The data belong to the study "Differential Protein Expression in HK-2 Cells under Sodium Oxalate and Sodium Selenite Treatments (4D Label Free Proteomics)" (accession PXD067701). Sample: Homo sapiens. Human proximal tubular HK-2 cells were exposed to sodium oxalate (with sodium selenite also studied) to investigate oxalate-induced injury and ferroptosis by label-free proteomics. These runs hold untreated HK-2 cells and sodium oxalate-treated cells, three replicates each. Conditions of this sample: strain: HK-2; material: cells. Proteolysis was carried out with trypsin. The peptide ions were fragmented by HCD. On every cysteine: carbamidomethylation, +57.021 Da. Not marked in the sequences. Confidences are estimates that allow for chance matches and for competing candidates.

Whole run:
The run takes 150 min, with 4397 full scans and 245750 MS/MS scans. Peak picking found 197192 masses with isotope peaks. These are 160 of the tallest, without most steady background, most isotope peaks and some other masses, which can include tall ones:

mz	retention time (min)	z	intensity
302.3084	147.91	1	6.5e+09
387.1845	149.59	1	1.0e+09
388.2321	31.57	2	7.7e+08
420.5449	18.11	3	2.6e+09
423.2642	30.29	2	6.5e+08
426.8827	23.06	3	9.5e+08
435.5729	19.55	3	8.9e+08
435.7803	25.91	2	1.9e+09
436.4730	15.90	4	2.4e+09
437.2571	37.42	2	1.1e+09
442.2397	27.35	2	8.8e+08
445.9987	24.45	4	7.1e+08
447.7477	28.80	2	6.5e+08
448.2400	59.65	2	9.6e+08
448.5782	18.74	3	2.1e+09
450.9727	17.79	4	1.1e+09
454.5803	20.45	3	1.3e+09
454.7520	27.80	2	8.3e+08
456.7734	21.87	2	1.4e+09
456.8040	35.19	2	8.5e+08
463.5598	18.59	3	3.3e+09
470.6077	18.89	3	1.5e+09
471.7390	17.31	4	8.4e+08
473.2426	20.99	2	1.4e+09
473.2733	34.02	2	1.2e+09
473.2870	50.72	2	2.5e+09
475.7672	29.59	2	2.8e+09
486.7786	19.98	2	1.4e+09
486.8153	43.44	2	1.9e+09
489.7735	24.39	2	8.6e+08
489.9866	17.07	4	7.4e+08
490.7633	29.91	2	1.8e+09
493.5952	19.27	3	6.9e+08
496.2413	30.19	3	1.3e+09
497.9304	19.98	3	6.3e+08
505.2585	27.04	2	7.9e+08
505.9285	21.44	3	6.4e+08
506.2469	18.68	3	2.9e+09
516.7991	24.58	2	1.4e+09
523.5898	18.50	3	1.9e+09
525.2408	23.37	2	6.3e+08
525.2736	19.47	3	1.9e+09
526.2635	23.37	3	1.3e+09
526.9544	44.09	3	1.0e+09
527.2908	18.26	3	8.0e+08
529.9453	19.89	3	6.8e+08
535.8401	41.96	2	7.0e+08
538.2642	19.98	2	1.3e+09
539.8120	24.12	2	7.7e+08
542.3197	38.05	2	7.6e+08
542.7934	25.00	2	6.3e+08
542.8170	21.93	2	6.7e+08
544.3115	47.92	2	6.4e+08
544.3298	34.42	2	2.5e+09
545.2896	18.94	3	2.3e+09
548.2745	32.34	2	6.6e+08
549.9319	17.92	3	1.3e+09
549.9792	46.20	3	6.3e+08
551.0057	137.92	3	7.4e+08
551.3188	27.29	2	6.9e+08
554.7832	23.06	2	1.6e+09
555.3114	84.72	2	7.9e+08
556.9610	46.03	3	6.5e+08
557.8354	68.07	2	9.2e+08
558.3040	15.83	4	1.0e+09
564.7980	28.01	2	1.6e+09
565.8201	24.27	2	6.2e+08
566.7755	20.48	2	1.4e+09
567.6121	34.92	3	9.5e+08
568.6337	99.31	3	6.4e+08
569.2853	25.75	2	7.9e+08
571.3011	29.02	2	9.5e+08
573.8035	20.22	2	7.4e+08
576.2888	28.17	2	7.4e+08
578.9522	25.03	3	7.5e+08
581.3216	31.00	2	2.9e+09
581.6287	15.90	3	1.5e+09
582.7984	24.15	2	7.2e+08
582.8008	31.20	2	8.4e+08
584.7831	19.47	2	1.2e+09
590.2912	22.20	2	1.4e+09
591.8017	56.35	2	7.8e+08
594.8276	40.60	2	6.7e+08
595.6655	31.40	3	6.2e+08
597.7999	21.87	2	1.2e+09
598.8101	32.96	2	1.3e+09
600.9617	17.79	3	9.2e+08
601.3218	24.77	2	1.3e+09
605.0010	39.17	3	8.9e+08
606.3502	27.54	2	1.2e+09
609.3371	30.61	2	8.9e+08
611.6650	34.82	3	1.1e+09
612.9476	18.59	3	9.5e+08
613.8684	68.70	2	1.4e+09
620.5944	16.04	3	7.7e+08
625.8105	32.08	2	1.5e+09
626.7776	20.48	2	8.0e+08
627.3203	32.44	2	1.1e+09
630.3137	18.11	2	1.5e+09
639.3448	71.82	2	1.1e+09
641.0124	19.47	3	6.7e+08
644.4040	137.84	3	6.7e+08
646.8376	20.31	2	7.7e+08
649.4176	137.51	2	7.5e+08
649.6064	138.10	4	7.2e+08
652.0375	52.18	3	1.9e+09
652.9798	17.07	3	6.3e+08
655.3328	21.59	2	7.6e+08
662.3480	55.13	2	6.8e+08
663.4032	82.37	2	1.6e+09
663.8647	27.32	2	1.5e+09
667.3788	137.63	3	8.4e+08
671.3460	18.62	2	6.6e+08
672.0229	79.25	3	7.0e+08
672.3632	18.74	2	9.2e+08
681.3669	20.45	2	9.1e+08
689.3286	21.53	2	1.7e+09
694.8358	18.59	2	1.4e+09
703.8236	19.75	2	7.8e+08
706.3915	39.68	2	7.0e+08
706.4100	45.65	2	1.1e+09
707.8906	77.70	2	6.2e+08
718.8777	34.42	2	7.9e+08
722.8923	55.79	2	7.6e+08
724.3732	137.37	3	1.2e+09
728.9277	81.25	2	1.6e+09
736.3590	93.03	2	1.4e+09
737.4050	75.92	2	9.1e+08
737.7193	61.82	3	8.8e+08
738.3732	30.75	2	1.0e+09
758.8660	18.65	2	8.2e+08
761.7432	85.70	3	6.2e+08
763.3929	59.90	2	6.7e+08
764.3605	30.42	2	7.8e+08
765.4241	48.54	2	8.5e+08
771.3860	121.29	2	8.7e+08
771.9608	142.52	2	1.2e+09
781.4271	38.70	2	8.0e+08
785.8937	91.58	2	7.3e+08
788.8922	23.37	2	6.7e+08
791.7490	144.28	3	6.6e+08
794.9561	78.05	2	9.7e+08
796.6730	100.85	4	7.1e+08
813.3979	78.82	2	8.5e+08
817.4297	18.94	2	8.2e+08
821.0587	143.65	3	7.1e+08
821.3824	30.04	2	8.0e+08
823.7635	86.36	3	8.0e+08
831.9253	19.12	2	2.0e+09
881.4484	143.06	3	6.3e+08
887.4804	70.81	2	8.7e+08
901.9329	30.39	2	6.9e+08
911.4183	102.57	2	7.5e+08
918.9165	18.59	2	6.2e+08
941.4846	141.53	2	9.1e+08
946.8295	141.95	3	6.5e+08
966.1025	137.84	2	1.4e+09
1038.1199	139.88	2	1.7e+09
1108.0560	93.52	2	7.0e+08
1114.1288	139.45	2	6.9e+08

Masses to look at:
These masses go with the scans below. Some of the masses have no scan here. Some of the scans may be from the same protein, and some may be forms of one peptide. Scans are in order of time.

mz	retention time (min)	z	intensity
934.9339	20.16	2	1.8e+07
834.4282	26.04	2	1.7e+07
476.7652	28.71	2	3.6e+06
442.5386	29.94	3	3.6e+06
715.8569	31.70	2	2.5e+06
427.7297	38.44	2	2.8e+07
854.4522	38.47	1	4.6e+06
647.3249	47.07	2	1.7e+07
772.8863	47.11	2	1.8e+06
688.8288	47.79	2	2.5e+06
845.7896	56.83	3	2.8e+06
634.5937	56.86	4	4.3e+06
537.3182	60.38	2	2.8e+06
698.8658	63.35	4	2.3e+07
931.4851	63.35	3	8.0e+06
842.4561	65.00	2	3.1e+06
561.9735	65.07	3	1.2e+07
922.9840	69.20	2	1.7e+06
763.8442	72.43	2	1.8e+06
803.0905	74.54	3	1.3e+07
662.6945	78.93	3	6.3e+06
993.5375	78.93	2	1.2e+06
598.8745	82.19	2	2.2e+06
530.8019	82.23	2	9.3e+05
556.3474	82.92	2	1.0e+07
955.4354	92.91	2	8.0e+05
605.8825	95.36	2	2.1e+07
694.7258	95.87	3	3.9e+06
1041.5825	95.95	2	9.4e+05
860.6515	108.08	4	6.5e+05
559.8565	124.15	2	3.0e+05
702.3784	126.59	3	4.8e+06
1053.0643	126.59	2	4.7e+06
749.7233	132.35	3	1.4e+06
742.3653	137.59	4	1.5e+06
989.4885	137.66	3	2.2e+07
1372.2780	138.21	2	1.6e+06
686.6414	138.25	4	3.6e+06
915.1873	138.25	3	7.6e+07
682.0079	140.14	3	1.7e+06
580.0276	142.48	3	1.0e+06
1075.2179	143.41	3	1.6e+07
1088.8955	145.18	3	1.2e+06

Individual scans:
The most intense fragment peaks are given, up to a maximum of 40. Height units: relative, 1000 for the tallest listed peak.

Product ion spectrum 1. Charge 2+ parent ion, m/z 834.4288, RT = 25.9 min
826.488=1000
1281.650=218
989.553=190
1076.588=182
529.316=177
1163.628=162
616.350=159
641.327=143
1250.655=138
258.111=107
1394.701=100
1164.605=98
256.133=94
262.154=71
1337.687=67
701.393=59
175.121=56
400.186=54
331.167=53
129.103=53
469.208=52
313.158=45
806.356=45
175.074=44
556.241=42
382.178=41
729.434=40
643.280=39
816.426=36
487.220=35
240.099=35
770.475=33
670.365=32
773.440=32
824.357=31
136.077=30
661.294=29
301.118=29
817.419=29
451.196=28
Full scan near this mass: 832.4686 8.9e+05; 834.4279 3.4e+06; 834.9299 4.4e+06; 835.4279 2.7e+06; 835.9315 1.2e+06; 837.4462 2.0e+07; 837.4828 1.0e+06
Identified fragments: 826.488: y(8), 989.553: y(9), 1076.588: y(10), 529.316: y(5), 1163.628: y(11), 616.350: y(6), 1250.655: y(12), 1394.701: y(14), 256.133: b(3)-H2O, 262.154: y(2), 1337.687: y(13), 175.121: y(1), 400.186: b(5)-H2O, 331.167: b(4), 313.158: b(4)-H2O, 175.074: b(2), 729.434: y(7), 487.220: b(6)-H2O, 824.357: b(9)-H2O, 136.077: imm Y, 661.294: b(8)-H2O
Top hit: SSVGSSSSYPISPAVSR - secure

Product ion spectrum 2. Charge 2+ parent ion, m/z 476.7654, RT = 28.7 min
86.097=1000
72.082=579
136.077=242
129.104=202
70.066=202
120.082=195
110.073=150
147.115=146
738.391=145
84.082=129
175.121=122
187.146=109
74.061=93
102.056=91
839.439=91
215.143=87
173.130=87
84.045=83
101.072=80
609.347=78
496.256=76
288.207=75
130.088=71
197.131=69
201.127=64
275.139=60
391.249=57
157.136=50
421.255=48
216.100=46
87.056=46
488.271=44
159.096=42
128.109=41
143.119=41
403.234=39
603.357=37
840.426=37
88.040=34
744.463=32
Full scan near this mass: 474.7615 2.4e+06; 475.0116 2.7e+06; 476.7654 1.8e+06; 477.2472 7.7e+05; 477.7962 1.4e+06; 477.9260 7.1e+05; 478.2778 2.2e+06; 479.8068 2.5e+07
Identified fragments: 86.097: imm L/I, 120.082: imm F, 738.391: y(6), 175.121: y(1), 187.146: a(2), 74.061: imm T, 102.056: imm E, 839.439: y(7), 215.143: b(2), 173.130: internal LS-CO, 84.045: imm E-H2O, 609.347: y(5), 496.256: y(4), 197.131: b(2)-H2O, 201.127: internal LS
Top hit: ITELSFSR - secure

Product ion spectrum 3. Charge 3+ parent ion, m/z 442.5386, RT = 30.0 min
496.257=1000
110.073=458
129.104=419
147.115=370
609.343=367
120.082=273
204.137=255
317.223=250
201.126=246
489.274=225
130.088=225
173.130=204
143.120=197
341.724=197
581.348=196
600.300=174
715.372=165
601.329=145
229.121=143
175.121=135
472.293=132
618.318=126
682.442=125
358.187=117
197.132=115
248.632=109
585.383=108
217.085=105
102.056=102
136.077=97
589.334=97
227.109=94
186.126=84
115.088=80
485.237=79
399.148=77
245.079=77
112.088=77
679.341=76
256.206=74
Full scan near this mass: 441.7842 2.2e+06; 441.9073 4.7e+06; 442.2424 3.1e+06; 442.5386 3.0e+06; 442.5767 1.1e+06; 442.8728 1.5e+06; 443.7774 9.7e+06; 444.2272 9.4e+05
Identified fragments: 110.073: imm H, 129.104: y(1)-H2O, 147.115: y(1), 120.082: imm F, 130.088: y(1)-NH3, 102.056: imm E, 136.077: imm Y
Top hit: VDEDFCHYLK - uncertain

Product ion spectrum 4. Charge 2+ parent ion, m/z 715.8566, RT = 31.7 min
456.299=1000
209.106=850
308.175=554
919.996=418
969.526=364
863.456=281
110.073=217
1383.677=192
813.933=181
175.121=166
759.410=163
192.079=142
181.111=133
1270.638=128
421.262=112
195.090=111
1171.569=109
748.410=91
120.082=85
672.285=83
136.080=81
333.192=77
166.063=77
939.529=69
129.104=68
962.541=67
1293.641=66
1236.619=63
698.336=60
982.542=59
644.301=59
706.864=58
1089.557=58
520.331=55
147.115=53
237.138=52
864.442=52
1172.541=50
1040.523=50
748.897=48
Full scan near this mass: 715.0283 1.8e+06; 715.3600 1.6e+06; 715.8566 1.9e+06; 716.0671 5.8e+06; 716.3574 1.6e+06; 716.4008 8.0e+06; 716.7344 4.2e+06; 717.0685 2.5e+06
Identified fragments: 110.073: imm H, 175.121: y(1), 759.410: y(7), 195.090: b(2), 120.082: imm F, 333.192: y(3), 1293.641: y(12), 1236.619: y(11), 1089.557: y(10)
Top hit: HGFCGIPITDTGR - secure
Probable second peptide in the scan: AHVIVMAATNRPNSIDPALR/3 at m/z 716.07, with 209.106: b(2), 308.175: b(3), 421.262: b(4), 456.299: y(4), 520.331: b(5), 982.542: y(9)

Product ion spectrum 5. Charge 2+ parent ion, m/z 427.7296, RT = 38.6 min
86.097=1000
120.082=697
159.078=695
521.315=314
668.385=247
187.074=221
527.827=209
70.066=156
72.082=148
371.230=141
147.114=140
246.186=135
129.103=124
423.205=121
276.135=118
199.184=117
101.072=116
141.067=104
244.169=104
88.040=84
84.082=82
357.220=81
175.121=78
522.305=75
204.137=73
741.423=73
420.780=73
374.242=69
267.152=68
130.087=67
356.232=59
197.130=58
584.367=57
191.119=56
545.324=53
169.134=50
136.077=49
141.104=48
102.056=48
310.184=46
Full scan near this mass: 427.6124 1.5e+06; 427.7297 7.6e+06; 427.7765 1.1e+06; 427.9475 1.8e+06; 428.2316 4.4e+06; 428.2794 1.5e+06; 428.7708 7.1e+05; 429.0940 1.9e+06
Identified fragments: 120.082: imm F, 159.078: a(2), 521.315: y(4), 668.385: y(5), 187.074: b(2), 72.082: imm V, 147.114: y(1), 246.186: y(2), 129.103: y(1)-H2O, 423.205: internal FFQ, 276.135: internal FQ, 101.072: imm Q, 88.040: a(1), 84.082: imm K-NH3, 357.220: y(3)-NH3, 374.242: y(3), 130.087: y(1)-NH3, 356.232: y(3)-H2O
Top hit: DAFFQVK - secure

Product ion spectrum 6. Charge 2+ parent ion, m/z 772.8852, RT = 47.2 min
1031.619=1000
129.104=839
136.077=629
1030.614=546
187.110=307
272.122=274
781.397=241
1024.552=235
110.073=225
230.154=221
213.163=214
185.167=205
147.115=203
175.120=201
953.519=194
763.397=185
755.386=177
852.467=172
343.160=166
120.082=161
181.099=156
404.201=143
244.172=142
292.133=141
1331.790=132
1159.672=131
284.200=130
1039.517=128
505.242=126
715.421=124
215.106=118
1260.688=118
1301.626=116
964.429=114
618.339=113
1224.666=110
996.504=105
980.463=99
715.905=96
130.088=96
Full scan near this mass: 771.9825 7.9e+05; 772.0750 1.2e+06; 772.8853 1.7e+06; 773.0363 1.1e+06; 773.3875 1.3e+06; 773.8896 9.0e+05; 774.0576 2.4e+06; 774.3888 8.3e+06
Identified fragments: 129.104: y(1)-H2O, 136.077: imm Y, 187.110: a(2), 272.122: b(3), 781.397: y(6), 147.115: y(1), 763.397: y(6)-H2O, 343.160: b(4), 404.201: y(3), 244.172: y(2), 292.133: internal GAY, 1039.517: y(8), 505.242: y(4), 215.106: b(2), 618.339: y(5), 130.088: y(1)-NH3
Top hit: DVGAYSK(+43.01)YLTCPK - probable

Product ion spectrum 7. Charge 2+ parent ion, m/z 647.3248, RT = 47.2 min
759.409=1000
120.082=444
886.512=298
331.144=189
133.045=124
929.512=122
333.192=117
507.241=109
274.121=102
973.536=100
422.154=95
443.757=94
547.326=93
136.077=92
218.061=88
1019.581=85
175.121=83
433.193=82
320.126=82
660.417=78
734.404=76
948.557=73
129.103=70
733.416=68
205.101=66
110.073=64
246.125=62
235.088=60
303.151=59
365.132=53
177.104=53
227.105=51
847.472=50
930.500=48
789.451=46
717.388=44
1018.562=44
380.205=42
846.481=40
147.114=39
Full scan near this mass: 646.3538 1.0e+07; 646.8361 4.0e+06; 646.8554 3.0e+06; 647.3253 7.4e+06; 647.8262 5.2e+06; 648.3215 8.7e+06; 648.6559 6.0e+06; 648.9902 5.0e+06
Relative to scan 4, the neutral mass is about 137.06 Da lighter. Shared peaks include scan 4's y(1), y(3) and y(7).
Identified fragments: 759.409: y(7), 120.082: imm F, 133.045: imm C(cam), 929.512: y(9), 333.192: y(3), 422.154: b(4), 218.061: internal CG, 175.121: y(1), 205.101: b(2), 365.132: b(3), 177.104: a(2), 380.205: y(7) 2+
Top hit: GFCGIPITDTGR - secure

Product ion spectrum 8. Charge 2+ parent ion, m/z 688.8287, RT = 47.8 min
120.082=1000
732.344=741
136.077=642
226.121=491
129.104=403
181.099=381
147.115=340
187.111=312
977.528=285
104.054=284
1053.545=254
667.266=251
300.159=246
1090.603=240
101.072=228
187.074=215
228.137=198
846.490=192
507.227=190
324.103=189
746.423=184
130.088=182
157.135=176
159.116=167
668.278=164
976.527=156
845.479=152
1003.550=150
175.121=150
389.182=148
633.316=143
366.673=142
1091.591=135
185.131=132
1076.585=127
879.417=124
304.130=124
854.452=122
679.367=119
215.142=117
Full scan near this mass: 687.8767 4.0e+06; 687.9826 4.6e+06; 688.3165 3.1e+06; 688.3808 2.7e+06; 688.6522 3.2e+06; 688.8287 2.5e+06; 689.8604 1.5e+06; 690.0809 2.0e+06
Identified fragments: 120.082: imm F, 136.077: imm Y, 129.104: y(1)-H2O, 147.115: y(1), 1053.545: y(9), 101.072: imm Q, 324.103: b(2), 130.088: y(1)-NH3, 854.452: y(7)
Top hit: YCAQDAFFQVK - probable

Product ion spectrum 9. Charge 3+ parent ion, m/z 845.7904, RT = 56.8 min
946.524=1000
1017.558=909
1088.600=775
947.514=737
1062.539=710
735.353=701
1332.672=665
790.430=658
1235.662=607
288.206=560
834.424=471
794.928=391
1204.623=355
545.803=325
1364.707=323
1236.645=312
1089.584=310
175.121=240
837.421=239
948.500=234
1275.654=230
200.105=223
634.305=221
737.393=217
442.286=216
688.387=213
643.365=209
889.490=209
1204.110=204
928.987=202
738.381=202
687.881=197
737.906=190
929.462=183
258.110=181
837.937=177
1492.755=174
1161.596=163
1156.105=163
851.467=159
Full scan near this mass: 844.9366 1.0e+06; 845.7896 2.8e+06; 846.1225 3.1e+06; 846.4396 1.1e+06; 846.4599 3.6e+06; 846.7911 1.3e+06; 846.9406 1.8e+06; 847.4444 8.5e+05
Identified fragments: 947.514: y(8), 1062.539: y(9), 735.353: y(6), 1332.672: y(13), 288.206: y(2), 834.424: y(7), 794.928: b(17) 2+, 545.803: b(11) 2+, 175.121: y(1), 1275.654: y(12), 634.305: y(5), 688.387: b(15) 2+ isotope, 687.881: b(15) 2+, 1161.596: y(10), 851.467: b(18) 2+
Top hit: KPVIAAVHGGCIGGGVDLVTACDIR - secure

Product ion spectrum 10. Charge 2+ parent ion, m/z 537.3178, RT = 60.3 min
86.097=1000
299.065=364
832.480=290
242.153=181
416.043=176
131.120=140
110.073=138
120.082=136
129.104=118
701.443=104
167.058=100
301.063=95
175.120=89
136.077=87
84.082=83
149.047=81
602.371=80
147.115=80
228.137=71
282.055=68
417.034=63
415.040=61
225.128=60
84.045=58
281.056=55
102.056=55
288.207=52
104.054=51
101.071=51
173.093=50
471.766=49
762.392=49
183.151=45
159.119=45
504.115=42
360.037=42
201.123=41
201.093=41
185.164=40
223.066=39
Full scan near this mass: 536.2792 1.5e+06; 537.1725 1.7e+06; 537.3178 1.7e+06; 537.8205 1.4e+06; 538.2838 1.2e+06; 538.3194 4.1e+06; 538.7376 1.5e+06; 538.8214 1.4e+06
Identified fragments: 86.097: imm L/I, 832.480: y(7), 242.153: b(2), 701.443: y(6), 175.120: y(1), 602.371: y(5), 228.137: internal NI, 225.128: b(2)-NH3, 84.045: imm Q-NH3, 288.207: y(2), 104.054: imm M, 101.071: imm Q, 471.766: y(8)-H2O 2+
Top hit: LQMVNISLR - secure

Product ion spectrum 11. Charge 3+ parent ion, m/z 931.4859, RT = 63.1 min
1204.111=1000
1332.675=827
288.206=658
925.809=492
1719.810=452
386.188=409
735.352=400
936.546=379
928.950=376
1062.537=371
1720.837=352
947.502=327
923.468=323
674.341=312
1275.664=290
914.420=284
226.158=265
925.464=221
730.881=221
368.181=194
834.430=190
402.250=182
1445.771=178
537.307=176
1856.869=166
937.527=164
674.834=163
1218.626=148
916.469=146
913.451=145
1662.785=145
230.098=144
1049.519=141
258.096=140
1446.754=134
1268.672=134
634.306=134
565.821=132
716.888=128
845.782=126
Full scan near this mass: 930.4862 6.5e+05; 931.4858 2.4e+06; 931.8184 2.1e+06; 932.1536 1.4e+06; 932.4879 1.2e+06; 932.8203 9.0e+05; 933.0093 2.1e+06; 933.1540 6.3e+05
Against scan 9, the neutral mass is about 257.09 Da heavier. Recurring here: that scan's y(2), y(5), y(6), y(7), y(8), y(9), y(12) and y(13). Moved by the same mass, divided by the ion's charge: that scan's b(11) 2+ to 674.341 (b(13) 2+ here), b(17) 2+ to 923.468 (b(19) 2+ here).
Identified fragments: 1204.111: y(24) 2+, 1332.675: y(13), 288.206: y(2), 925.809: prec-NH3 3+, 1719.810: y(17), 386.188: b(3), 735.352: y(6), 936.546: b(9), 928.950: y(18) 2+, 1062.537: y(9), 947.502: y(8), 923.468: b(19) 2+, 674.341: b(13) 2+, 1275.664: y(12), 226.158: internal PK, 925.464: prec-H2O 3+, 730.881: b(14) 2+, 368.181: y(6) 2+, 834.430: y(7), 1445.771: y(14), 537.307: b(10) 2+, 1856.869: y(18), 1218.626: y(11), 1662.785: y(16), 230.098: a(2), 1049.519: y(21) 2+, 258.096: b(2), 634.306: y(5), 565.821: b(11) 2+, 845.782: y(25) 3+
Top hit: CPKPVIAAVHGGCIGGGVDLVTACDIR - secure

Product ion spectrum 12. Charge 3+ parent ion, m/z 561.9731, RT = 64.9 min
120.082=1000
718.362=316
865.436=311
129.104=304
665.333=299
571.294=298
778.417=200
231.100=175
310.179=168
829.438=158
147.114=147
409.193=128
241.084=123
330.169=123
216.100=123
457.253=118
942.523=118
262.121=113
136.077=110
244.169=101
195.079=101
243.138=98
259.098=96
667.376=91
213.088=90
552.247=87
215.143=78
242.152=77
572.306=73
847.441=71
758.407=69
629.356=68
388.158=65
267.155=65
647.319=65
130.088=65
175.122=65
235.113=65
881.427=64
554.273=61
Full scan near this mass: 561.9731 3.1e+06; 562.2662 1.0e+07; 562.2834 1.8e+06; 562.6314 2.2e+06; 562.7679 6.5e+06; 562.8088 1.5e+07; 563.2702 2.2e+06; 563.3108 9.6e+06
Identified fragments: 120.082: imm F, 129.104: a(2), 829.438: y(7), 330.169: internal DTI, 942.523: y(8), 758.407: y(6), 629.356: y(5), 175.122: y(1)
Top hit: GVQQDTILAEGLHFR - probable

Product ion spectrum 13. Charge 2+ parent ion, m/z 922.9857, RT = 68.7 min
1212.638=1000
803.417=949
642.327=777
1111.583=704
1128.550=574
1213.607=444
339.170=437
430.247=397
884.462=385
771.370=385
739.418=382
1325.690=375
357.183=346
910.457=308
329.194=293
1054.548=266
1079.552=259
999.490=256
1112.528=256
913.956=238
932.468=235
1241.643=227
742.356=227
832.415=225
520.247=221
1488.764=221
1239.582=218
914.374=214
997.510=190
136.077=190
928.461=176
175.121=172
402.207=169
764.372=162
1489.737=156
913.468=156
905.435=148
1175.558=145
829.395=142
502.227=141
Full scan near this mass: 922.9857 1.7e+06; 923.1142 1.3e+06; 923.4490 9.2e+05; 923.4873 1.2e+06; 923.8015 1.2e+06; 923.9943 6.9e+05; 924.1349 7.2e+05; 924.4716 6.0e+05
Identified fragments: 1212.638: y(12), 642.327: y(6), 1111.583: y(11), 339.170: b(3)-H2O, 430.247: y(4), 884.462: y(8), 771.370: y(7), 1325.690: y(13), 357.183: b(3), 329.194: y(3), 1054.548: y(10), 913.956: prec-H2O 2+, 520.247: b(4), 1488.764: y(14), 136.077: imm Y, 175.121: y(1), 502.227: b(4)-H2O
Top hit: EVQYLTGGLIEPDTPGR - secure

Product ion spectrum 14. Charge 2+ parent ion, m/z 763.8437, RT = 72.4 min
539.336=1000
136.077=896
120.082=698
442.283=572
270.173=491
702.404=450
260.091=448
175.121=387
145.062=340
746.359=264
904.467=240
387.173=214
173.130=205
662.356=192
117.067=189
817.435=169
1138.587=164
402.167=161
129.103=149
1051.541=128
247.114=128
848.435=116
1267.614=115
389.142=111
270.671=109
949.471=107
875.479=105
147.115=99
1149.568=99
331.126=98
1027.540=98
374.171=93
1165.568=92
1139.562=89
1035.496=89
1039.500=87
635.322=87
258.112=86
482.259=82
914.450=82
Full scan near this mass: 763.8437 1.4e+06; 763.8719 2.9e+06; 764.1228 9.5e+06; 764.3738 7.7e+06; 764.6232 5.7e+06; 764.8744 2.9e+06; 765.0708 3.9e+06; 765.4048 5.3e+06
Identified fragments: 120.082: imm F, 662.356: y(5), 129.103: y(1)-H2O, 875.479: y(7), 147.115: y(1), 1035.496: y(8)
Top hit: DDFNCNVWDTLK - favoured

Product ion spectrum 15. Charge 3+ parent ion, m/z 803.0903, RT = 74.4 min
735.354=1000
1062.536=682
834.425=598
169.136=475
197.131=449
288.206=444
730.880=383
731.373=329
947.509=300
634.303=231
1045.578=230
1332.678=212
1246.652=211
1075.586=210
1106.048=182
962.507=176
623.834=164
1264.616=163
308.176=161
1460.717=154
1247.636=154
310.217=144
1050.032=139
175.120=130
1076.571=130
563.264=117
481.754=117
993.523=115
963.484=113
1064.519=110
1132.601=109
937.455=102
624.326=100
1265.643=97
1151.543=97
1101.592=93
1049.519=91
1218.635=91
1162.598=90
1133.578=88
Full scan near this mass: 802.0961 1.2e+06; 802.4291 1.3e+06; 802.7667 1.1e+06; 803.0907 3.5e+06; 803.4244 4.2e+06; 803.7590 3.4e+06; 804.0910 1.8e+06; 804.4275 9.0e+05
Against scan 9, this peptide measures about 128.10 Da lighter. Shared peaks include scan 9's y(1), y(2), y(5), y(6), y(7), y(8), y(9) and y(13). Shifted by that mass, divided by the ion's charge: scan 9's b(11) 2+ to 481.754 (b(10) 2+ here), b(15) 2+ to 623.834 (b(14) 2+ here), b(17) 2+ to 730.880 (b(16) 2+ here).
Identified fragments: 735.354: y(6), 1062.536: y(9), 834.425: y(7), 169.136: a(2), 197.131: b(2), 288.206: y(2), 730.880: b(16) 2+, 947.509: y(8), 634.303: y(5), 1332.678: y(13), 1246.652: b(14), 1075.586: b(11), 1106.048: y(22) 2+, 962.507: b(10), 623.834: b(14) 2+, 308.176: internal AVH, 310.217: b(3), 175.120: y(1), 563.264: y(4), 481.754: b(10) 2+, 1132.601: b(12), 1049.519: y(21) 2+, 1218.635: y(11)
Top hit: PVIAAVHGGCIGGGVDLVTACDIR - secure

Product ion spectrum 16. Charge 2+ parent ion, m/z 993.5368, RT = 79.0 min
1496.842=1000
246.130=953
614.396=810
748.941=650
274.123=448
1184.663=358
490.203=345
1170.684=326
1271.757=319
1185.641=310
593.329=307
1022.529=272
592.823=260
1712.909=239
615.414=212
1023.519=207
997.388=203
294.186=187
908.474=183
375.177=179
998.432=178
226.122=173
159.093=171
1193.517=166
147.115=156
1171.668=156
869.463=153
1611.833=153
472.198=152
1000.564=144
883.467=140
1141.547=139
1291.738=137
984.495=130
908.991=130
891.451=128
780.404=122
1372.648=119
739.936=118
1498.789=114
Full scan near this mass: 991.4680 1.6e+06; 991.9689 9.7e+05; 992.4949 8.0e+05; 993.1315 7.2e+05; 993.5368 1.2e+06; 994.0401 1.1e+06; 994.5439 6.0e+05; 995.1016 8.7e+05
Identified fragments: 1496.842: y(13), 246.130: a(2), 614.396: y(5), 748.941: y(13) 2+, 274.123: b(2), 490.203: b(4), 1170.684: y(10), 1271.757: y(11), 1712.909: y(15), 375.177: b(3), 226.122: internal PQ, 147.115: y(1), 472.198: b(4)-H2O, 1372.648: b(12), 739.936: y(13)-H2O 2+
Top hit: CITDPQTGLCLLPLKEK - probable

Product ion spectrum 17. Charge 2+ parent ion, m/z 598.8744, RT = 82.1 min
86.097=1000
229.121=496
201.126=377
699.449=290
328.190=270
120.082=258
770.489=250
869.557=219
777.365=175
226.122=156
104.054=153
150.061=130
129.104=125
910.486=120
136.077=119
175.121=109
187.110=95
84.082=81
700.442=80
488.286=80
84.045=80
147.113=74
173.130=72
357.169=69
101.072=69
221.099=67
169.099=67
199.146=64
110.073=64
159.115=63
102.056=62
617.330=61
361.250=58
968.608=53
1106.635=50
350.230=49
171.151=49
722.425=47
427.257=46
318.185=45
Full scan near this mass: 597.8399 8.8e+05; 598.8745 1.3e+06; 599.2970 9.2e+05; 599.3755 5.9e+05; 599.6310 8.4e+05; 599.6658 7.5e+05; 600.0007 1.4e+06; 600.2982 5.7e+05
Identified fragments: 86.097: imm L/I, 229.121: b(2), 201.126: a(2), 699.449: y(7), 328.190: b(3), 770.489: y(8), 869.557: y(9), 226.122: internal PAG, 129.104: y(1)-H2O, 84.082: imm K-NH3, 147.113: y(1), 169.099: internal AP, 199.146: internal VV, 361.250: y(3), 350.230: y(7) 2+, 171.151: internal VV-CO, 427.257: b(4)
Top hit: DLVVAPAGITLK - secure

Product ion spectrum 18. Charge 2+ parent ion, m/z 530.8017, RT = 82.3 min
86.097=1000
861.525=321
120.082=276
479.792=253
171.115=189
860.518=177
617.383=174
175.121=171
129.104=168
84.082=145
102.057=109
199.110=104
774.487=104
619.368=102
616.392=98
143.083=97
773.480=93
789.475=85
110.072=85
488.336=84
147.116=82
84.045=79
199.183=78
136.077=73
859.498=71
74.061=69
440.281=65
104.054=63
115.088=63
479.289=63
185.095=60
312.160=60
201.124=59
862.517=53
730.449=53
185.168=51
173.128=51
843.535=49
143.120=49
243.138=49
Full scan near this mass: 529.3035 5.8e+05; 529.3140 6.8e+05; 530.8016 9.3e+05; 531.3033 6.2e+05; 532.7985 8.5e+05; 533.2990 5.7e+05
Identified fragments: 86.097: imm L/I, 175.121: y(1), 619.368: y(5), 143.083: b(2), 789.475: y(7), 84.045: imm E-H2O, 104.054: imm M, 115.088: a(2)
Top hit: AAEGLMSLLR - uncertain or GCILTLVER - outside chance
More than one peptide fits the precursor and some of the fragments.

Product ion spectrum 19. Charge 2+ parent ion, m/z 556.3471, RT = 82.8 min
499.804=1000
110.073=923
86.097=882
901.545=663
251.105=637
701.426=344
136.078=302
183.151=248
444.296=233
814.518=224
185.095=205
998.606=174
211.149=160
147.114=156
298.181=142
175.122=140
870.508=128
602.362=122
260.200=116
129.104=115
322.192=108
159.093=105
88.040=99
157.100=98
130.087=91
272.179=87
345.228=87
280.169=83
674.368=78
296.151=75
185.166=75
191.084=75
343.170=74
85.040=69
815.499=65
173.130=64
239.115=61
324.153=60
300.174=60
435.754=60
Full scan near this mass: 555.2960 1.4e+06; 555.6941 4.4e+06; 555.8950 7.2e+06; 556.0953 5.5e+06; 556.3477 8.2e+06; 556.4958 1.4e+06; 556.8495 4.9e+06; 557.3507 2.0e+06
Identified fragments: 499.804: y(9) 2+, 86.097: imm L/I, 901.545: y(8), 701.426: y(6), 183.151: a(2), 814.518: y(7), 185.095: internal PS, 998.606: y(9), 211.149: b(2), 147.114: y(1), 298.181: b(3), 602.362: y(5), 260.200: y(2), 129.104: y(1)-H2O, 157.100: internal PS-CO, 130.087: y(1)-NH3, 280.169: b(3)-H2O
Top hit: LPSIVNEVLK - secure

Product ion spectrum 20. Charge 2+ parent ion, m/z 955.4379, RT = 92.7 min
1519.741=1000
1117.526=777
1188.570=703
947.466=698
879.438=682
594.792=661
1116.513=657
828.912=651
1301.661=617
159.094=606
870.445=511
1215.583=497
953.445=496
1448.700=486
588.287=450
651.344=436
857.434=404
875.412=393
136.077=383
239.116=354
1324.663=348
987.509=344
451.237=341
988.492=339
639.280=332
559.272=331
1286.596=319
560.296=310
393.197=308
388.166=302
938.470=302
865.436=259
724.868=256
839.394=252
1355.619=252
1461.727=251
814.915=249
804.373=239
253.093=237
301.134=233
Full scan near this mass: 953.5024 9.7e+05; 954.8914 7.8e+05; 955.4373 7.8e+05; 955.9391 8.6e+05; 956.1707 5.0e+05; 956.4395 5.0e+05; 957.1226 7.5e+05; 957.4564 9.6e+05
Identified fragments: 1117.526: b(10) isotope, 1116.513: b(10), 159.094: imm W, 1215.583: b(11), 953.445: b(9), 136.077: imm Y, 639.280: b(6), 1286.596: b(12), 388.166: internal SWN, 839.394: b(8), 1355.619: b(13)-H2O, 253.093: b(2)
Top hit: DHSVAESLNYVASWNMS - probable

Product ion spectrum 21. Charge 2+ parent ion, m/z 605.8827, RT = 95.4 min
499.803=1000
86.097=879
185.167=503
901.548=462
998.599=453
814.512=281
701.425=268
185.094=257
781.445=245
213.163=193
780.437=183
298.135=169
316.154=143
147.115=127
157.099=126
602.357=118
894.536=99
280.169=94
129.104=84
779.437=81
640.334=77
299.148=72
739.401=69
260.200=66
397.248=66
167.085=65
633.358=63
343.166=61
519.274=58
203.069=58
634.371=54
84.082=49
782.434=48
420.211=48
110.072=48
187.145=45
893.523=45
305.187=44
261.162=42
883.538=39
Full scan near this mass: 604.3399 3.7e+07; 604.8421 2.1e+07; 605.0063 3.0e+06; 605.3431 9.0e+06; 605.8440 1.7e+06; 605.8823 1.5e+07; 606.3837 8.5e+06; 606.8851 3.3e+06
Compared with scan 19, this peptide measures about 99.07 Da heavier. Recurring here: that scan's y(1), y(2), y(5), y(6), y(7), y(8), y(9) and y(9) 2+. Moved by the same mass: scan 19's b(3) to 397.248 (b(4) here).
Identified fragments: 499.803: y(9) 2+, 86.097: imm L/I, 185.167: a(2), 901.548: y(8), 998.599: y(9), 814.512: y(7), 701.425: y(6), 185.094: internal PS, 213.163: b(2), 147.115: y(1), 157.099: internal PS-CO, 602.357: y(5), 129.104: y(1)-H2O, 640.334: internal PSIVNE, 260.200: y(2), 397.248: b(4), 167.085: internal PS-H2O, 343.166: internal VNE, 84.082: imm K-NH3, 883.538: y(8)-H2O
Top hit: VLPSIVNEVLK - secure
Probable second peptide in the scan: DSLIFLVDASK/2 at m/z 604.34, with 203.069: b(2), 305.187: y(3), 316.154: b(3), 420.211: y(4), 779.437: y(7)

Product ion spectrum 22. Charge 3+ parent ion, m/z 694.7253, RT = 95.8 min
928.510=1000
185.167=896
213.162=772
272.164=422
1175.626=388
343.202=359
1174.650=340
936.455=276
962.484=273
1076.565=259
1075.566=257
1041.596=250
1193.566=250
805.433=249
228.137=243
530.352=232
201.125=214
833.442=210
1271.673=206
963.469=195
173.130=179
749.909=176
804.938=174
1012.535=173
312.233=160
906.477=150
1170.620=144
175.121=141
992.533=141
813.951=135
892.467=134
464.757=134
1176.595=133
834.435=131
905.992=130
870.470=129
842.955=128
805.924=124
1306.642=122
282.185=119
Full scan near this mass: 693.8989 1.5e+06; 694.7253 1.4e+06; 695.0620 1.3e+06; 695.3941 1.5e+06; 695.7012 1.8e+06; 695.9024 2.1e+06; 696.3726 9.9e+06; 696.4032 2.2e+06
Identified fragments: 928.510: y(8), 272.164: b(3), 343.202: b(4), 1041.596: y(9), 805.433: y(15)-NH3 2+, 228.137: internal GGL, 530.352: y(5), 1271.673: y(11), 749.909: y(14) 2+, 804.938: y(15)-H2O 2+, 1170.620: y(10), 175.121: y(1), 813.951: y(15) 2+, 464.757: y(8) 2+, 905.992: y(17) 2+, 870.470: y(16) 2+
Top hit: SAIAIQGGLTELPWDGGLKR - probable

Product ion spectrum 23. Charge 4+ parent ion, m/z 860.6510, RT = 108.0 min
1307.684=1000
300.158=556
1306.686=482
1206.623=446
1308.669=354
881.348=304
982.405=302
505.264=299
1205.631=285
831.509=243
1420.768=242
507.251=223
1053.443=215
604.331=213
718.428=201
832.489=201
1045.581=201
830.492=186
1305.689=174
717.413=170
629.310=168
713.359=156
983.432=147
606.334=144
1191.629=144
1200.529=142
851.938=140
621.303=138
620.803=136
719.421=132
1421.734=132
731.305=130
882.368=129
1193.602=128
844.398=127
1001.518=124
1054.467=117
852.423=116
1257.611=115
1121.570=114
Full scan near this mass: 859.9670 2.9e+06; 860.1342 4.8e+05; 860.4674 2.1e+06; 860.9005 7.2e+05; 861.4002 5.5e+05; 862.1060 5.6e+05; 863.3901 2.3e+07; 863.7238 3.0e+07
Identified fragments: 881.348: y(8), 982.405: y(9), 1053.443: y(10), 844.398: b(8)
Top hit: QSFTGHVSDINAVSFFPNGYAFATGSDDATCR - uncertain

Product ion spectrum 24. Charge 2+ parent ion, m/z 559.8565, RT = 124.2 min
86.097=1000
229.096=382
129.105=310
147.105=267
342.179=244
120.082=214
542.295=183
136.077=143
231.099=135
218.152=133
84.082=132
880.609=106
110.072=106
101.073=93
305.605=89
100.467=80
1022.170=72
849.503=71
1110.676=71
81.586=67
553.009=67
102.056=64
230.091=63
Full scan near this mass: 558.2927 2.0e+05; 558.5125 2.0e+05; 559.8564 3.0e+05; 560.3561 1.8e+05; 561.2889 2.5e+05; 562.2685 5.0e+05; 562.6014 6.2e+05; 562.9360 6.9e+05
Identified fragments: none made
Top hit: no confident match

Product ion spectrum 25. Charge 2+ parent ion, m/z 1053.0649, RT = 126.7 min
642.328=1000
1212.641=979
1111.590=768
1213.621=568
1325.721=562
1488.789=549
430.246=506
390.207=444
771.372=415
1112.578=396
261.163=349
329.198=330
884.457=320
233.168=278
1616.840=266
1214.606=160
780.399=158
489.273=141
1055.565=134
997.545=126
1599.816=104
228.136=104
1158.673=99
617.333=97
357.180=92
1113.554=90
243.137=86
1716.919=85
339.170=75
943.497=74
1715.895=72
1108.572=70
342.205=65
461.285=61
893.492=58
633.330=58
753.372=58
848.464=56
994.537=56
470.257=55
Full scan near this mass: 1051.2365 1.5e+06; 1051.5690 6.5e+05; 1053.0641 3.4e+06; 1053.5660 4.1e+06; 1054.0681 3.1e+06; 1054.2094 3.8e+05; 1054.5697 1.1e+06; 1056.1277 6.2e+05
Relative to scan 13, the neutral mass is about 260.16 Da heavier. Recurring here: scan 13's y(3), y(4), y(6), y(7), y(8), y(11), y(12) and y(14). Shifted by that mass: scan 13's b(3) to 617.333 (b(5) here), b(4) to 780.399 (b(6) here).
Identified fragments: 642.328: y(6), 1212.641: y(12), 1111.590: y(11), 1325.721: y(13), 1488.789: y(14), 430.246: y(4), 390.207: b(3), 771.372: y(7), 261.163: b(2), 329.198: y(3), 884.457: y(8), 233.168: a(2), 1616.840: y(15), 780.399: b(6), 489.273: b(4), 997.545: y(9), 1599.816: y(15)-NH3, 228.136: internal VQ, 617.333: b(5), 357.180: internal EVQ, 243.137: internal LE, 339.170: internal EVQ-H2O, 1715.895: y(16), 1108.572: b(10), 342.205: internal LEV, 461.285: a(4), 893.492: b(7), 994.537: b(8)
Top hit: FLEVQYLTGGLIEPDTPGR - secure

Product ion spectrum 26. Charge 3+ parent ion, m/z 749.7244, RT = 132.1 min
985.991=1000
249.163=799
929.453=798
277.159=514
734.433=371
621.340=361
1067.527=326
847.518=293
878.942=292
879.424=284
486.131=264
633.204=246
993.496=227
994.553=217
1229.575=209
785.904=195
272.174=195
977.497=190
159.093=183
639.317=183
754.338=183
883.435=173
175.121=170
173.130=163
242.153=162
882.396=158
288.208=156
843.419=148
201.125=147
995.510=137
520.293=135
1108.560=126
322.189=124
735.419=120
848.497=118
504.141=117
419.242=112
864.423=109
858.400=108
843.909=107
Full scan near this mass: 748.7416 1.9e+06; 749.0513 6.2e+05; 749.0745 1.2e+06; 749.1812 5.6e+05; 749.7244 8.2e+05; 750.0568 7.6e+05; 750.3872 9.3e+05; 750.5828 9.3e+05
Identified fragments: none made
Top hit: unassigned

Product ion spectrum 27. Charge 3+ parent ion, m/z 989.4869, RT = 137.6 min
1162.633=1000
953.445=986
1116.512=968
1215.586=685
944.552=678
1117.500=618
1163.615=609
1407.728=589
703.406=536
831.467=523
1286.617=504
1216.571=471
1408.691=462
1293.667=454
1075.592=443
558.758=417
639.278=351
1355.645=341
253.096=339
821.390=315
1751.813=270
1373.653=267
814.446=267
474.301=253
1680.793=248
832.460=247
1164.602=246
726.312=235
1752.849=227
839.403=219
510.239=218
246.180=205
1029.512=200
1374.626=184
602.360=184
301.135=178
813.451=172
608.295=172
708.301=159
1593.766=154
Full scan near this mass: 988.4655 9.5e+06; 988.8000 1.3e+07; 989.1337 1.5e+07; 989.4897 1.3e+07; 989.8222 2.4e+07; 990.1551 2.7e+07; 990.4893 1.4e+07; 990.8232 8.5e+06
Compared with scan 20, this peptide measures about 1056.58 Da heavier. The peaks in common include scan 20's b(2), b(6), b(8), b(9), b(10), b(11) and b(12).
Identified fragments: 1162.633: y(10), 953.445: b(9), 1116.512: b(10), 1215.586: b(11), 944.552: y(8), 1407.728: y(12), 703.406: y(6), 831.467: y(7), 1286.617: b(12), 1293.667: y(11), 1075.592: y(9), 558.758: b(10) 2+, 639.278: b(6), 1355.645: b(13)-H2O, 253.096: b(2), 821.390: b(8)-H2O, 1373.653: b(13), 814.446: y(7)-NH3, 474.301: y(4), 1164.602: y(20) 2+, 726.312: b(7), 839.403: b(8), 510.239: b(5), 246.180: y(2), 602.360: y(5), 301.135: internal WN, 813.451: y(7)-H2O, 608.295: b(11) 2+, 708.301: b(7)-H2O, 1593.766: y(13)
Top hit: DHSVAESLNYVASWNMSMLQTQDLVK - secure

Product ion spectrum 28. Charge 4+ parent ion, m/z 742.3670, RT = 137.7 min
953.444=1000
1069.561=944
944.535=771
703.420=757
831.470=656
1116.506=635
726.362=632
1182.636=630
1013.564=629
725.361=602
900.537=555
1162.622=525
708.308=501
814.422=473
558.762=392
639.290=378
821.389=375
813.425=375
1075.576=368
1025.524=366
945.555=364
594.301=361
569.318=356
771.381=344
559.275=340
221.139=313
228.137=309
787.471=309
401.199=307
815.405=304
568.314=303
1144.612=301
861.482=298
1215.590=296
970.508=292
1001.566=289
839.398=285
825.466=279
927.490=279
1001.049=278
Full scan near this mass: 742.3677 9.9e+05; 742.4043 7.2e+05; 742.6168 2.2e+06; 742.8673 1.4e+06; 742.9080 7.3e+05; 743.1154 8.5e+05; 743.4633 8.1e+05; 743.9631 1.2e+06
Same neutral mass as scan 27, at another charge and at about the same time. Shared peaks include that scan's b(9), b(10), b(10) 2+, b(11), y(7), y(8), y(9) and y(10).
Identified fragments: 953.444: b(9), 944.535: y(8), 831.470: y(7), 1116.506: b(10), 1162.622: y(10), 708.308: b(7)-H2O, 814.422: y(7)-NH3, 558.762: b(10) 2+, 639.290: b(6), 821.389: b(8)-H2O, 1075.576: y(9), 1144.612: y(10)-H2O, 1215.590: b(11), 839.398: b(8)
Top hit: DHSVAESLNYVASWNMSMLQTQDLVK - probable

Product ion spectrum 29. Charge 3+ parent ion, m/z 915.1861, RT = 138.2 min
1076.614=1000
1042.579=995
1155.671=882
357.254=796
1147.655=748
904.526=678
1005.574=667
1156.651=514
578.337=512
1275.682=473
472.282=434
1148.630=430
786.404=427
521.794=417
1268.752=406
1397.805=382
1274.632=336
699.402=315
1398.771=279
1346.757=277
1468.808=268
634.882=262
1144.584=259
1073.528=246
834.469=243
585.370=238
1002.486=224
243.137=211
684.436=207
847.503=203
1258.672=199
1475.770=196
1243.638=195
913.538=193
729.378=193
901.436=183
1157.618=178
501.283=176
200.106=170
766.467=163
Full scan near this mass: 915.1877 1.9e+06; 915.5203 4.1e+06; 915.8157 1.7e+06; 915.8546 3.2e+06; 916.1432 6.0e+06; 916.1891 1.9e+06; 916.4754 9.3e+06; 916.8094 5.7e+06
Identified fragments: 1076.614: y(10), 1042.579: b(10), 1155.671: b(11), 357.254: y(3), 1147.655: y(11), 904.526: y(8), 1005.574: y(9), 578.337: b(11) 2+, 472.282: y(4), 521.794: b(10) 2+, 1268.752: b(12), 1397.805: b(13), 699.402: b(13) 2+, 1346.757: y(13), 634.882: b(12) 2+, 834.469: b(16) 2+, 585.370: y(5), 243.137: internal EL, 684.436: y(6), 847.503: y(7), 1258.672: y(12)-NH3, 913.538: b(9), 200.106: internal AQ, 766.467: b(8)
Top hit: GIIRPGTAFELLEAQAATGYVIDPIK - secure

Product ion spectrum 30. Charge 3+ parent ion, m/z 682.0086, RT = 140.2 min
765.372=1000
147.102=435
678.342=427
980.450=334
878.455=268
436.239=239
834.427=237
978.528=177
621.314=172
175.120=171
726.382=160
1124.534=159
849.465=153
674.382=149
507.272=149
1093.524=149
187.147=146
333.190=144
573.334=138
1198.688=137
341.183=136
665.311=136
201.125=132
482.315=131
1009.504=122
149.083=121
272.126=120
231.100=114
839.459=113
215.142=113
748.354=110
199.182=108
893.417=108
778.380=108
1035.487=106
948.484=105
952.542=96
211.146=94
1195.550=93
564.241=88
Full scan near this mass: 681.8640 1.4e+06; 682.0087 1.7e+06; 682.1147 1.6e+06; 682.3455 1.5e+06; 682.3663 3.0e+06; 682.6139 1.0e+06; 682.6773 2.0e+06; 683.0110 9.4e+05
Identified fragments: 765.372: y(8), 678.342: y(7), 878.455: y(9), 436.239: y(4), 621.314: y(6), 175.120: y(1), 1124.534: y(11), 507.272: y(5), 187.147: internal TL-CO, 573.334: b(6), 341.183: b(4)-H2O, 201.125: internal LS, 1009.504: y(10), 231.100: internal TE, 215.142: internal TL, 748.354: y(8)-NH3, 1035.487: b(10), 1195.550: y(12)
Top hit: GTLSITEFADMLSGNAGGFR - secure

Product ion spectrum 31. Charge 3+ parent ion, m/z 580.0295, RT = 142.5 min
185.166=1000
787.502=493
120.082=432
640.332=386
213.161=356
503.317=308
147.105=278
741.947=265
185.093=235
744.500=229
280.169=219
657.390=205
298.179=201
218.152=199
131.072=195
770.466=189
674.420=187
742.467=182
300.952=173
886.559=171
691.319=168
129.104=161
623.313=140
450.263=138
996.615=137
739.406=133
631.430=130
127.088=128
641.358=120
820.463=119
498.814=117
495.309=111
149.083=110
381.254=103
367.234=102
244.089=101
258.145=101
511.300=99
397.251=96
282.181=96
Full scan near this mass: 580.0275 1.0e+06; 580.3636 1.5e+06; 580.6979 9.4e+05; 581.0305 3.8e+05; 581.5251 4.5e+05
Identified fragments: 185.166: a(2), 787.502: y(7), 640.332: internal PSIVNE, 213.161: b(2), 503.317: y(5), 657.390: y(6)-NH3, 298.179: internal LPS, 218.152: y(2), 770.466: y(7)-NH3, 674.420: y(6), 886.559: y(8), 129.104: y(1)-H2O, 397.251: b(4)
Top hit: VLPSIVNEVLK(+43.01)SVVAK - uncertain

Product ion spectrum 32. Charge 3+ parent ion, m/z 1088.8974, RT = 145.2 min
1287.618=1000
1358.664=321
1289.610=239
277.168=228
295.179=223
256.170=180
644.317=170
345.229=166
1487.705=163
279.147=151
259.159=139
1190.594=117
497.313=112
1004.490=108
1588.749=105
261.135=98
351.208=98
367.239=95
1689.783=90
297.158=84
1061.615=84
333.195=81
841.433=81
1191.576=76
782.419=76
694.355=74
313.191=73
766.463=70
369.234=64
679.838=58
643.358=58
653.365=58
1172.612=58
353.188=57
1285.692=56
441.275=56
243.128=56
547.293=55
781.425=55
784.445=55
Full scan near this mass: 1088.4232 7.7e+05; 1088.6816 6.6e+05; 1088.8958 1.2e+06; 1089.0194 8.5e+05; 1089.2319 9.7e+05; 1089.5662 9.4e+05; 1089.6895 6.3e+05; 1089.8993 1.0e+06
Identified fragments: 1287.618: y(11), 1358.664: y(12), 256.170: b(3), 644.317: y(11) 2+, 345.229: y(3), 1487.705: y(13), 497.313: b(6), 1004.490: y(8), 1588.749: y(14), 1689.783: y(15), 841.433: y(7), 694.355: y(6), 313.191: internal ALGA, 766.463: b(9)-H2O, 679.838: y(12) 2+, 547.293: y(5)
Top hit: ALALGASTVM(+15.99)MGSLLAATTEAPGEYFFSDGIR picked at isotope +1 - uncertain or ALALGASTVMM(+15.99)GSLLAATTEAPGEYFFSDGIR picked at isotope +1 - uncertain
The peaks do not settle the modification site.

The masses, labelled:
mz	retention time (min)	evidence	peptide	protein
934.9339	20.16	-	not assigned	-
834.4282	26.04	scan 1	SSVGSSSSYPISPAVSR	PLEC
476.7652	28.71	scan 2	ITELSFSR	PHB2
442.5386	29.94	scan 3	VDEDFCHYLK (only a guess)	TMEM87B, if the peptide is right
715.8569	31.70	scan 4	HGFCGIPITDTGR	IMPDH2
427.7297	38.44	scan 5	DAFFQVK	ECH1
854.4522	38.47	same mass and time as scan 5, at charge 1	DAFFQVK	ECH1
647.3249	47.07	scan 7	GFCGIPITDTGR	IMPDH2
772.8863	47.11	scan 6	DVGAYSK(+43.01)YLTCPK	PLEC
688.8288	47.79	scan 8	YCAQDAFFQVK	ECH1
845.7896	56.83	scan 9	KPVIAAVHGGCIGGGVDLVTACDIR	ECH1
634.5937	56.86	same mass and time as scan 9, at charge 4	KPVIAAVHGGCIGGGVDLVTACDIR	ECH1
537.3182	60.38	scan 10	LQMVNISLR	PHB2
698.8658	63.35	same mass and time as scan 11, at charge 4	CPKPVIAAVHGGCIGGGVDLVTACDIR	ECH1
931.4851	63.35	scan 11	CPKPVIAAVHGGCIGGGVDLVTACDIR	ECH1
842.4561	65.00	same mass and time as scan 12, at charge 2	GVQQDTILAEGLHFR	PHB2
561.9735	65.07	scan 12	GVQQDTILAEGLHFR	PHB2
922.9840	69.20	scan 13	EVQYLTGGLIEPDTPGR	PLEC
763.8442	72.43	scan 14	DDFNCNVWDTLK (uncertain)	GNB4, if the peptide is right
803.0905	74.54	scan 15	PVIAAVHGGCIGGGVDLVTACDIR	ECH1
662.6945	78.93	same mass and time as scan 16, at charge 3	CITDPQTGLCLLPLKEK	PLEC
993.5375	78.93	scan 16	CITDPQTGLCLLPLKEK	PLEC
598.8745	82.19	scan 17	DLVVAPAGITLK	IMPDH2
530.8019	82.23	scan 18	AAEGLMSLLR (uncertain)	CDC27, if the peptide is right
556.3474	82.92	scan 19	LPSIVNEVLK	PHB2
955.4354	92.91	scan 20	DHSVAESLNYVASWNMS	ECH1
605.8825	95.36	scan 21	VLPSIVNEVLK	PHB2
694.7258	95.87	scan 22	SAIAIQGGLTELPWDGGLKR	GPAT3
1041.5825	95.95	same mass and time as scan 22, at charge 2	SAIAIQGGLTELPWDGGLKR	GPAT3
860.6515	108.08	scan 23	QSFTGHVSDINAVSFFPNGYAFATGSDDATCR (uncertain)	GNB4, if the peptide is right
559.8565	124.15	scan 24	not assigned	-
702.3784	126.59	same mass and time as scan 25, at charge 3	FLEVQYLTGGLIEPDTPGR	PLEC
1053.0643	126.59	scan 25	FLEVQYLTGGLIEPDTPGR	PLEC
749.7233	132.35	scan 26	not assigned	-
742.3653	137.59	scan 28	DHSVAESLNYVASWNMSMLQTQDLVK	ECH1
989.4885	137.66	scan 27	DHSVAESLNYVASWNMSMLQTQDLVK	ECH1
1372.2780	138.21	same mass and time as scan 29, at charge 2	GIIRPGTAFELLEAQAATGYVIDPIK	PLEC
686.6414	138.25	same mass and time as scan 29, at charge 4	GIIRPGTAFELLEAQAATGYVIDPIK	PLEC
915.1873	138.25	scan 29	GIIRPGTAFELLEAQAATGYVIDPIK	PLEC
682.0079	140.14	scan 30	GTLSITEFADMLSGNAGGFR	PLEC
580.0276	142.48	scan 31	VLPSIVNEVLK(+43.01)SVVAK (only a guess)	PHB2, if the peptide is right
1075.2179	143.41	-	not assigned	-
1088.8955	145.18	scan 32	ALALGASTVM(+15.99)MGSLLAATTEAPGEYFFSDGIR picked at isotope +1 (site uncertain)	IMPDH2

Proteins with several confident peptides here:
- Scans 1, 6, 13, 16, 25, 29 and 30: 7 peptides of Plectin (PLEC, Q15149). These scans cover residues 4093-4118, 4245-4261, 4362-4381, 4385-4401, 4524-4542 and 4564-4576 of its 4684 residues.
- Scans 2, 10, 12, 19 and 21: 5 peptides of Prohibitin-2 (PHB2, Q99623). These scans cover residues 57-71, 99-107, 132-142 and 184-191 of its 299 residues. Scan 31 may belong here too.
- Scans 4, 7, 17 and 32: 4 peptides of Inosine-5'-monophosphate dehydrogenase 2 (IMPDH2, P12268). These scans cover residues 137-149, 184-195 and 376-407 of its 514 residues.
- Scans 5, 8, 9, 11, 15, 20, 27 and 28: 7 peptides of Delta(3,5)-Delta(2,4)-dienoyl-CoA isomerase, mitochondrial (ECH1, Q13011). These scans cover residues 159-196 and 284-309 of its 328 residues.